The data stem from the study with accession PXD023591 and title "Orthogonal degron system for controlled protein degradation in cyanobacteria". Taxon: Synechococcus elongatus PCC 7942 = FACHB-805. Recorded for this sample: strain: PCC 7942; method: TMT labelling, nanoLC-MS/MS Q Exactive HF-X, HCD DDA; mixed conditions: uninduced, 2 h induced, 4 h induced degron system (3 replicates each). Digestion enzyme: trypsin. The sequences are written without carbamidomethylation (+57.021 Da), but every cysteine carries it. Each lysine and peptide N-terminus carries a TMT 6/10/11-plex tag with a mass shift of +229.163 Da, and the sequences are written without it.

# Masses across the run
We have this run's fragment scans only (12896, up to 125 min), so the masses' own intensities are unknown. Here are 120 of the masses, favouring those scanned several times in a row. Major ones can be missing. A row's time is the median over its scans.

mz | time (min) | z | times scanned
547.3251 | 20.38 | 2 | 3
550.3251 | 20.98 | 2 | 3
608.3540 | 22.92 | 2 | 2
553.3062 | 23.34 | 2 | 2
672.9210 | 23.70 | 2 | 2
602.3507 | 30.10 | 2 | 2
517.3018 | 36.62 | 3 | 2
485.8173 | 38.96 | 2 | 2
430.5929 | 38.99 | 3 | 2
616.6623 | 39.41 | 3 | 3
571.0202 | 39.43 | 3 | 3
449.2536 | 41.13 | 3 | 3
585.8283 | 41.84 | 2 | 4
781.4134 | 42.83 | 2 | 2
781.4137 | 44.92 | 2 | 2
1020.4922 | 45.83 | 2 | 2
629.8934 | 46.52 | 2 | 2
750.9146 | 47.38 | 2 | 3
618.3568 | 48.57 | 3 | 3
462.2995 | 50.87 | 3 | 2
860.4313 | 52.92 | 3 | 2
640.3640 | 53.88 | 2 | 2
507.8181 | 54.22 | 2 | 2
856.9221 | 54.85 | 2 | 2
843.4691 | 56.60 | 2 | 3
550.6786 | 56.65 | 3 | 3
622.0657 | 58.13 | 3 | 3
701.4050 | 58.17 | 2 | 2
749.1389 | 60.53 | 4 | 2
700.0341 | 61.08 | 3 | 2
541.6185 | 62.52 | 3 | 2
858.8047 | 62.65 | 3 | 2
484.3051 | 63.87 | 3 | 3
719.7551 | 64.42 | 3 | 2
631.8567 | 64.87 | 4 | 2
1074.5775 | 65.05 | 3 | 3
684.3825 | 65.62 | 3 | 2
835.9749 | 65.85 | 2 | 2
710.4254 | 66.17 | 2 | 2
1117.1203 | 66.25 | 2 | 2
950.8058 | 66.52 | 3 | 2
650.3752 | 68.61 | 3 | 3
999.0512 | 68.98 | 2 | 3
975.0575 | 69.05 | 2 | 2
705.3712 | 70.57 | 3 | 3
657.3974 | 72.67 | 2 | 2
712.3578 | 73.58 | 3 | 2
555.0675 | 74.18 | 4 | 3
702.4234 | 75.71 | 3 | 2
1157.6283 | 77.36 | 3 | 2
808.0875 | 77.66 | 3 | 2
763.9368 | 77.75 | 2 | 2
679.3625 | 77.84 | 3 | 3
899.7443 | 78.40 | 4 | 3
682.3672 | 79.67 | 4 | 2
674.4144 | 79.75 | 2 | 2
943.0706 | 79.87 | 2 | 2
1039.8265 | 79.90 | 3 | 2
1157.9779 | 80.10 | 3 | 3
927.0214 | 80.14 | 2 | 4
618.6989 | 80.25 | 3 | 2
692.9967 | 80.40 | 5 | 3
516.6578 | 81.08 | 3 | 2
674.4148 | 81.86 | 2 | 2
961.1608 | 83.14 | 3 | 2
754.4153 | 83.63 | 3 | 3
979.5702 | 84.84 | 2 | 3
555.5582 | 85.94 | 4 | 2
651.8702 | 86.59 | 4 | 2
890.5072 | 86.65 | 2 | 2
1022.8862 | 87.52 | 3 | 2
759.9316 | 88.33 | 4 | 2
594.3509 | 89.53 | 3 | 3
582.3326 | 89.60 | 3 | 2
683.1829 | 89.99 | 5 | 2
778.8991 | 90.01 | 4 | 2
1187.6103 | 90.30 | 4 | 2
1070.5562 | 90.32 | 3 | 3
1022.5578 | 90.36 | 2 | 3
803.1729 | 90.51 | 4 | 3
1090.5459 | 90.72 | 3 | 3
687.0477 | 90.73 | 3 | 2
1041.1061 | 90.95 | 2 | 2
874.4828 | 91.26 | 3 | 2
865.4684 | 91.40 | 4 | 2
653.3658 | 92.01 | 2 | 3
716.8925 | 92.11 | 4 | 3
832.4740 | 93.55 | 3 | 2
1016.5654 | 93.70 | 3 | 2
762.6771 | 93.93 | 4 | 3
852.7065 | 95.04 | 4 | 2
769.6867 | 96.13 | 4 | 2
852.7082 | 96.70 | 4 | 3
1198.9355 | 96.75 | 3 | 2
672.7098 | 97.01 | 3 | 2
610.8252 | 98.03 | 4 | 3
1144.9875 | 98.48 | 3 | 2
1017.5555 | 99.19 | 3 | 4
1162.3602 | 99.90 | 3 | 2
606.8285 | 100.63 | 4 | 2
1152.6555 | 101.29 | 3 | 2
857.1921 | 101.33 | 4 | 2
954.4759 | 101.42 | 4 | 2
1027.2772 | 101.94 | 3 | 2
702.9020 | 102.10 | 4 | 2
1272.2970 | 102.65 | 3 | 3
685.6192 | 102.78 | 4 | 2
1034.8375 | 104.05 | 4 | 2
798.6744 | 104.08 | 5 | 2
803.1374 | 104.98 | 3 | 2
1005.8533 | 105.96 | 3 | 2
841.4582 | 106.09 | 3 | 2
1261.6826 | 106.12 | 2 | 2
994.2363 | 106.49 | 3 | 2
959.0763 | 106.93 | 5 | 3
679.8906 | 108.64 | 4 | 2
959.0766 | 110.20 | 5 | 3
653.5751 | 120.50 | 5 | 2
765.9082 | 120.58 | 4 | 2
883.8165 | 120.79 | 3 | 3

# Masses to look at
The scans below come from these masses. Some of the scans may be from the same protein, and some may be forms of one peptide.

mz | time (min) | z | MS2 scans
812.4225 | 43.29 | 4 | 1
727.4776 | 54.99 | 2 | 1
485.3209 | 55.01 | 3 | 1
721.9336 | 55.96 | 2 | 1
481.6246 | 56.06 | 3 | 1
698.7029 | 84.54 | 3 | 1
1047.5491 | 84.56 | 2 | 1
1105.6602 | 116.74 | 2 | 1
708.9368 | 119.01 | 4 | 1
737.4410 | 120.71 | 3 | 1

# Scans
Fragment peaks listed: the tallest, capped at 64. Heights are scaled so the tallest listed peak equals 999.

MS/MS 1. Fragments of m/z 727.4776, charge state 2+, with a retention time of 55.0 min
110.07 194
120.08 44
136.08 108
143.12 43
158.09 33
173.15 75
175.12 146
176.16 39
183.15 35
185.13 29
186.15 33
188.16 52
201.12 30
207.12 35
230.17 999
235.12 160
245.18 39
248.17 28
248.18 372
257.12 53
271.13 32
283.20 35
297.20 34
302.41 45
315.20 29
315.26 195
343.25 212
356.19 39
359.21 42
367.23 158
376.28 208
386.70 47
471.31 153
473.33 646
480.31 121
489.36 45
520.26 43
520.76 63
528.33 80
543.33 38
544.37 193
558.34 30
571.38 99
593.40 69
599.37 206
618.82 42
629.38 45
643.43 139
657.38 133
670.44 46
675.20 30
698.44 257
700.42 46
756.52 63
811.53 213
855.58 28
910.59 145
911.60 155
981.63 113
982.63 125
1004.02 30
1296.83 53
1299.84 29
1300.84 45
Suggested sequence: IQGAVIVAPK - 0.99
From: Uncharacterized protein (Synpcc7942_2483, Q31KA6)
Fragment ions: 376.28 [y1] | 473.33 [y2] | 544.37 [y3] | 643.43 [y4] | 756.52 [y5] | 855.58 [y6] | 343.25 [b1] | 471.31 [b2] | 528.33 [b3] | 599.37 [b4] | 698.44 [b5] | 811.53 [b6] | 910.59 [b7] | 981.63 [b8] | 315.26 [a1] | 571.38 [a4] | 670.44 [a5] | 257.12 [int. QGA] | 356.19 [int. QGAV] | 230.17 [tag ion] | 911.60 [b7 iso1] | 982.63 [b8 iso1]

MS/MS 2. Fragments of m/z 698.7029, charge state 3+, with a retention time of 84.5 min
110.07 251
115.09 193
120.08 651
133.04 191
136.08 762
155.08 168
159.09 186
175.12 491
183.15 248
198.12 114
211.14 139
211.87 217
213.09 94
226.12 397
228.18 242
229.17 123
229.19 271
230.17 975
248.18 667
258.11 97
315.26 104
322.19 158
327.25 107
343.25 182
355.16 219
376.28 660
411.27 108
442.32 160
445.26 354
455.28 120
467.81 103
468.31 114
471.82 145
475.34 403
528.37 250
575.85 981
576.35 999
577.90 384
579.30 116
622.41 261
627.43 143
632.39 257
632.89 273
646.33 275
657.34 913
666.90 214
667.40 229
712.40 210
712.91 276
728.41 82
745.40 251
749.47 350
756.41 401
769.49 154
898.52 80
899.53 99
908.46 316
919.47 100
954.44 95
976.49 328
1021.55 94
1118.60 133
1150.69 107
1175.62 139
Suggested sequence: TNPDVYGPLYVGIWDR - 0.99
From: Uncharacterized protein (Synpcc7942_2483, Q31KA6)
Fragment ions: 175.12 [y1] | 646.33 [y5] | 745.40 [y6] | 908.46 [y7] | 1021.55 [y8] | 1118.60 [y9] | 1175.62 [y10] | 445.26 [b2] | 657.34 [b4] | 756.41 [b5] | 919.47 [b6] | 976.49 [b7] | 579.30 [y10-H2O++] | 728.41 [a5] | 136.08 [Y immonium] | 159.09 [W immonium] | 230.17 [tag ion]
Further peaks fit a co-eluting peptide: KYALTDLCLEPQEFFVK (4+), giving 376.28 [y1] | 475.34 [y2] | 622.41 [y3] | 769.49 [y4] | 898.52 [y5] | 1150.69 [b6]

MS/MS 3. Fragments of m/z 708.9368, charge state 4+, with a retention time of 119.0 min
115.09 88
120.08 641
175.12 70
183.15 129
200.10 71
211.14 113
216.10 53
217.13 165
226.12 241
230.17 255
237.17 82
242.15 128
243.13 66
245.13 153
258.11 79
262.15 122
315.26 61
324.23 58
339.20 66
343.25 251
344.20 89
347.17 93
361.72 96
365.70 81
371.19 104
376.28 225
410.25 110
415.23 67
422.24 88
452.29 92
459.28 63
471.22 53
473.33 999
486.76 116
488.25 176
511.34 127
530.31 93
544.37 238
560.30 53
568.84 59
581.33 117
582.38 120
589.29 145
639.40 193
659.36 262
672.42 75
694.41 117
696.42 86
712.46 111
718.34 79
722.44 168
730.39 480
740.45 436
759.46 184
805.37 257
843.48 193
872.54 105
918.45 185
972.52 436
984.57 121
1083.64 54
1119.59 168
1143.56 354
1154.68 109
Suggested sequence: LPAAGTPFVAPILQELILSQAPK - 0.90
From: DUF4336 domain-containing protein (Synpcc7942_0024, Q31SB3)
Fragment ions: 376.28 [y1] | 473.33 [y2] | 237.17 [y2++] | 544.37 [y3] | 672.42 [y4] | 759.46 [y5] | 872.54 [y6] | 343.25 [b1] | 511.34 [b3] | 582.38 [b4] | 639.40 [b5] | 740.45 [b6] | 984.57 [b8] | 1083.64 [b9] | 1154.68 [b10] | 722.44 [b6-H2O] | 315.26 [a1] | 712.46 [a6] | 183.15 [int. PI-CO] | 200.10 [int. QA] | 211.14 [int. PI] | 216.10 [int. SQ] | 217.13 [int. PF-CO] | 242.15 [int. LQ] | 243.13 [int. EL] | 245.13 [int. PF] | 258.11 [int. QE] | 324.23 [int. PIL] | 344.20 [int. PFV] | 371.19 [int. LQE] | 415.23 [int. PFVA] | 452.29 [int. PILQ] | 581.33 [int. PILQE] | 694.41 [int. PILQEL] | 120.08 [F immonium] | 230.17 [tag ion]

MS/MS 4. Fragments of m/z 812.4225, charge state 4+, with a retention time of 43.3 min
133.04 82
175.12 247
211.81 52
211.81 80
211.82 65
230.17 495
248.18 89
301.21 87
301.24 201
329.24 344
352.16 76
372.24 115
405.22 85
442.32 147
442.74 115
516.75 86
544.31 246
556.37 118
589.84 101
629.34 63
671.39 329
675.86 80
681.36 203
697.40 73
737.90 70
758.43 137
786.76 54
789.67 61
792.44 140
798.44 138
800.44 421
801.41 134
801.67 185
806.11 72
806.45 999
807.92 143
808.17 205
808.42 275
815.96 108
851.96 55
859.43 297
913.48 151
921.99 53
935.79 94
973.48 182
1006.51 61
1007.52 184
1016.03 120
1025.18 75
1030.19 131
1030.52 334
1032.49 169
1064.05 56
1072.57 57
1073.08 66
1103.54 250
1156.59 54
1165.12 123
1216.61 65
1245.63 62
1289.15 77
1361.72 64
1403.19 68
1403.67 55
Suggested sequence: VINDSCGGAISTPDRLPVNTNSGCKR - 0.99
From: Uncharacterized protein (Synpcc7942_2483, Q31KA6)
Fragment ions: 175.12 [y1] | 1361.72 [y10] | 681.36 [y10++] | 737.90 [y11++] | 815.96 [y12++] | 544.31 [y12+++] | 921.99 [y14++] | 1016.03 [y16++] | 1072.57 [y17++] | 1165.12 [y20++] | 859.43 [y22+++] | 1403.19 [y24++] | 935.79 [y24+++] | 973.48 [y25+++] | 329.24 [b1] | 442.32 [b2] | 556.37 [b3] | 671.39 [b4] | 758.43 [b5] | 1032.49 [b8] | 1103.54 [b9] | 1216.61 [b10] | 913.48 [y14-NH3++] | 1007.52 [y16-NH3++] | 1156.59 [y20-NH3++] | 301.24 [a1] | 807.92 [precursor-H2O++++] | 808.17 [precursor-NH3++++] | 133.04 [C(cam) immonium] | 230.17 [tag ion] | 808.42 [precursor-NH3++++ iso1]

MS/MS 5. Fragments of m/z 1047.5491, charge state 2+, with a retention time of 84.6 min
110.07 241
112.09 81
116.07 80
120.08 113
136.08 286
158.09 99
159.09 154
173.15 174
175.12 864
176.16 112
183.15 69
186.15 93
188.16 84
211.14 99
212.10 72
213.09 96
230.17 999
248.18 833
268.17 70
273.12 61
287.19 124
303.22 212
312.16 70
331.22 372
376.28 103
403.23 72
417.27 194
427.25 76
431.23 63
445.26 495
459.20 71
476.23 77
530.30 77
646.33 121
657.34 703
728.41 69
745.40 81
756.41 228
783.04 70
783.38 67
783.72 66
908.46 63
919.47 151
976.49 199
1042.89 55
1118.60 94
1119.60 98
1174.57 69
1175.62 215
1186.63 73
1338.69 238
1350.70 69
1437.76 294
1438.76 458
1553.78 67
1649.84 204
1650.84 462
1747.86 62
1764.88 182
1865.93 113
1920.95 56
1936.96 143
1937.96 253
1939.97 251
Same neutral mass as scan 2, at another charge and at about the same time. The peaks in common include that scan's b6, b7, y1, y5, y6, y7, y9 and y10.
Suggested sequence: TNPDVYGPLYVGIWDR - 0.99
From: Uncharacterized protein (Synpcc7942_2483, Q31KA6)
Fragment ions: 175.12 [y1] | 476.23 [y3] | 646.33 [y5] | 745.40 [y6] | 908.46 [y7] | 1118.60 [y9] | 1175.62 [y10] | 1338.69 [y11] | 1437.76 [y12] | 1649.84 [y14] | 331.22 [b1] | 445.26 [b2] | 657.34 [b4] | 756.41 [b5] | 919.47 [b6] | 976.49 [b7] | 1186.63 [b9] | 158.09 [y1-NH3] | 273.12 [y2-NH3] | 459.20 [y3-NH3] | 427.25 [b2-H2O] | 303.22 [a1] | 417.27 [a2] | 728.41 [a5] | 183.15 [int. PL-CO] | 211.14 [int. PL] | 212.10 [int. NP] | 213.09 [int. PD] | 268.17 [int. GPL] | 312.16 [int. PDV] | 431.23 [int. YGPL] | 530.30 [int. PLYVG] | 112.09 [R-NH3 immonium] | 136.08 [Y immonium] | 159.09 [W immonium] | 230.17 [tag ion] | 1119.60 [y9 iso1] | 1438.76 [y12 iso1]

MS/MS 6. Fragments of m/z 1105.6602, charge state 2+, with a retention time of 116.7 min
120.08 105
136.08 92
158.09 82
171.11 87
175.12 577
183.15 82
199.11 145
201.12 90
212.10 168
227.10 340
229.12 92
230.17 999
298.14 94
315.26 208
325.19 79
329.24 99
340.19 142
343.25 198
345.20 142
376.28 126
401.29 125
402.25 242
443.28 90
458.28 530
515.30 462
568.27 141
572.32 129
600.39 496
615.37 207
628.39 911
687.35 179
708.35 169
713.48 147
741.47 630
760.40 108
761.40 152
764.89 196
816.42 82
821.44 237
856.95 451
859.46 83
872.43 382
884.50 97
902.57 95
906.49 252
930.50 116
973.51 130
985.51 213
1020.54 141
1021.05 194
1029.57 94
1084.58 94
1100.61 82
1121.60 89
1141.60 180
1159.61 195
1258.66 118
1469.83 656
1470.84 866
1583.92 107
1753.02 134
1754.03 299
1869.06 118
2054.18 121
Suggested sequence: IDGLIPNLNEITTLVSLR - 0.90
From: Uncharacterized protein (Synpcc7942_2483, Q31KA6)
Fragment ions: 175.12 [y1] | 902.57 [y8] | 1469.83 [y13] | 1753.02 [y16] | 343.25 [b1] | 458.28 [b2] | 515.30 [b3] | 628.39 [b4] | 741.47 [b5] | 158.09 [y1-NH3] | 315.26 [a1] | 600.39 [a4] | 713.48 [a5] | 325.19 [int. IPN] | 568.27 [int. PNLNE] | 230.17 [tag ion] | 1470.84 [y13 iso1]

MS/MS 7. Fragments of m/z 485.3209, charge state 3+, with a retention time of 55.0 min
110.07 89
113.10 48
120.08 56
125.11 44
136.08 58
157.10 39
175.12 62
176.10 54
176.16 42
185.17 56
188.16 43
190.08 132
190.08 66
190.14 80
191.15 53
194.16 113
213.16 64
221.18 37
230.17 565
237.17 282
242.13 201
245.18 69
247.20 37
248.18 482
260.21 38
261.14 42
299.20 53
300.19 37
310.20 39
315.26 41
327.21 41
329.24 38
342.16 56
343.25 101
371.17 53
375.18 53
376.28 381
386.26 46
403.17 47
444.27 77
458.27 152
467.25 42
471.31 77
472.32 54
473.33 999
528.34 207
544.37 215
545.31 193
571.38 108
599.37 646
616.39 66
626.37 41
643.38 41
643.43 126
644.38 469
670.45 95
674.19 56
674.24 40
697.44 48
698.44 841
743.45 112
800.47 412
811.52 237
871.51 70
Same neutral mass as scan 1, at another charge and at about the same time. Shared peaks include that scan's b3, b4, b5, b6, y1, y2, y3 and y4.
Suggested sequence: IQGAVIVAPK - 0.99
From: Uncharacterized protein (Synpcc7942_2483, Q31KA6)
Fragment ions: 376.28 [y1] | 473.33 [y2] | 237.17 [y2++] | 544.37 [y3] | 643.43 [y4] | 343.25 [b1] | 471.31 [b2] | 528.34 [b3] | 599.37 [b4] | 698.44 [b5] | 811.52 [b6] | 315.26 [a1] | 571.38 [a4] | 670.45 [a5] | 185.17 [int. VI-CO] | 213.16 [int. VI] | 230.17 [tag ion]

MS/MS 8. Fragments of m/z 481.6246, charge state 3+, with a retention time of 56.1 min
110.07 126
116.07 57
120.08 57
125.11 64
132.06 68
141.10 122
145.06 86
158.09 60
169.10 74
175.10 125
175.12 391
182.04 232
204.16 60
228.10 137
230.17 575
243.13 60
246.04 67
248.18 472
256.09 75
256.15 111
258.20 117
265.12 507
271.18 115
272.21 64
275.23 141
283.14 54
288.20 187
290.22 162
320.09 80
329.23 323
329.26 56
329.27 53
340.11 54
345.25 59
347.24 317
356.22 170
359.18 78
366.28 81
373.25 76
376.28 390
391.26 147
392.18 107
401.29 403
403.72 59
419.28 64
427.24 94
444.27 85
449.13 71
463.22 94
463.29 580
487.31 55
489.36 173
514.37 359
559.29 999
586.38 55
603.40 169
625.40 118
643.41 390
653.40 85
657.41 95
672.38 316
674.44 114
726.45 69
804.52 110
Suggested sequence: VDDIPANLK - 0.99
From: Uncharacterized protein (Synpcc7942_2483, Q31KA6)
Fragment ions: 376.28 [y1] | 489.36 [y2] | 603.40 [y3] | 674.44 [y4] | 444.27 [b2] | 559.29 [b3] | 672.38 [b4] | 586.38 [y3-NH3] | 657.41 [y4-NH3] | 283.14 [int. PAN] | 230.17 [tag ion]

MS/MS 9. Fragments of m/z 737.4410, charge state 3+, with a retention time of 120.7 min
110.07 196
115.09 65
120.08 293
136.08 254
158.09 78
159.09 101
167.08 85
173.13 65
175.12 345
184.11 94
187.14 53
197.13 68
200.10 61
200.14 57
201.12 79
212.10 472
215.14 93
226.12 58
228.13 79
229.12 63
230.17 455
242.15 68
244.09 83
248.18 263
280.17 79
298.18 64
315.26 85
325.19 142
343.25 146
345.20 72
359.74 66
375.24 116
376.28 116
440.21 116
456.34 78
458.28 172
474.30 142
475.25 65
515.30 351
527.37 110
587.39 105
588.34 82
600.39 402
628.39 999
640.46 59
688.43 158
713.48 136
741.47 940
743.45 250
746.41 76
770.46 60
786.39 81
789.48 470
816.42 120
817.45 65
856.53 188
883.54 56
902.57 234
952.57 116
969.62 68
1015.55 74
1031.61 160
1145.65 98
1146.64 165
The same neutral mass as scan 6, at another charge, but 4 min later. The peaks in common include scan 6's b1, b2, b3, b4, b5, y1 and y8.
Suggested sequence: IDGLIPNLNEITTLVSLR - 0.99
From: Uncharacterized protein (Synpcc7942_2483, Q31KA6)
Fragment ions: 175.12 [y1] | 375.24 [y3] | 474.30 [y4] | 587.39 [y5] | 688.43 [y6] | 789.48 [y7] | 902.57 [y8] | 1031.61 [y9] | 1145.65 [y10] | 343.25 [b1] | 458.28 [b2] | 515.30 [b3] | 628.39 [b4] | 741.47 [b5] | 952.57 [b7] | 158.09 [y1-NH3] | 315.26 [a1] | 600.39 [a4] | 713.48 [a5] | 173.13 [int. SL-CO] | 184.11 [int. PN-CO] | 187.14 [int. IT-CO] | 197.13 [int. IT-H2O] | 200.14 [int. NL-CO] | 201.12 [int. SL] | 212.10 [int. PN] | 215.14 [int. IT] | 228.13 [int. NL] | 244.09 [int. NE] | 325.19 [int. IPN] | 230.17 [tag ion]

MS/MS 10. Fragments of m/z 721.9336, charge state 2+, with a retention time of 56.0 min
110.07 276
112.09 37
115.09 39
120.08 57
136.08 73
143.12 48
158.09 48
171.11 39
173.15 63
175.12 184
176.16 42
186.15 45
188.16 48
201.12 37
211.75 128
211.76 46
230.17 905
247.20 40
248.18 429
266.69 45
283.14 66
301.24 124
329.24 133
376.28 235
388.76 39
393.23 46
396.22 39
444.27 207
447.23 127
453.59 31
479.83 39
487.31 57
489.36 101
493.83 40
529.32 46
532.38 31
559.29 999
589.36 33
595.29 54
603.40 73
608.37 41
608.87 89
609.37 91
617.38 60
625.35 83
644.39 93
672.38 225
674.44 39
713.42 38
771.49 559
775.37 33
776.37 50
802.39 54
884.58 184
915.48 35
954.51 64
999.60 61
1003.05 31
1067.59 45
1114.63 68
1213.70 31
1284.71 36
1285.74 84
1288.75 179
Same neutral mass as scan 8, in a different charge state and at about the same time. Recurring here: scan 8's b2, b3, b4, y1, y2, y3 and y4.
Suggested sequence: VDDIPANLK - 0.99
From: Uncharacterized protein (Synpcc7942_2483, Q31KA6)
Fragment ions: 376.28 [y1] | 489.36 [y2] | 603.40 [y3] | 674.44 [y4] | 771.49 [y5] | 884.58 [y6] | 999.60 [y7] | 1114.63 [y8] | 329.24 [b1] | 444.27 [b2] | 559.29 [b3] | 672.38 [b4] | 954.51 [b7] | 1067.59 [b8] | 301.24 [a1] | 713.42 [precursor-NH3++] | 283.14 [int. PAN] | 396.22 [int. IPAN] | 230.17 [tag ion]

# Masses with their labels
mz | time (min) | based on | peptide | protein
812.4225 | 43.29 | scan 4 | VINDSCGGAISTPDRLPVNTNSGCKR | Uncharacterized protein (Q31KA6)
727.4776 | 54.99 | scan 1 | IQGAVIVAPK | Uncharacterized protein (Q31KA6)
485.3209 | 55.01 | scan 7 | IQGAVIVAPK | Uncharacterized protein (Q31KA6)
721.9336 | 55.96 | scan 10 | VDDIPANLK | Uncharacterized protein (Q31KA6)
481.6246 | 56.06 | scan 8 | VDDIPANLK | Uncharacterized protein (Q31KA6)
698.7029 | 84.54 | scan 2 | TNPDVYGPLYVGIWDR | Uncharacterized protein (Q31KA6)
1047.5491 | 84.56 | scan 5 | TNPDVYGPLYVGIWDR | Uncharacterized protein (Q31KA6)
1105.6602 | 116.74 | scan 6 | IDGLIPNLNEITTLVSLR | Uncharacterized protein (Q31KA6)
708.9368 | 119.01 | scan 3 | LPAAGTPFVAPILQELILSQAPK | DUF4336 domain-containing protein (Q31SB3)
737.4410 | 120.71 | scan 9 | IDGLIPNLNEITTLVSLR | Uncharacterized protein (Q31KA6)

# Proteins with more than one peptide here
- Scans 1, 2, 4, 5, 6, 7, 8, 9 and 10: 5 peptides of Uncharacterized protein (Synpcc7942_2483, Q31KA6). These scans cover residues 320-354, 410-419, 433-448 and 466-483 of its 494 residues.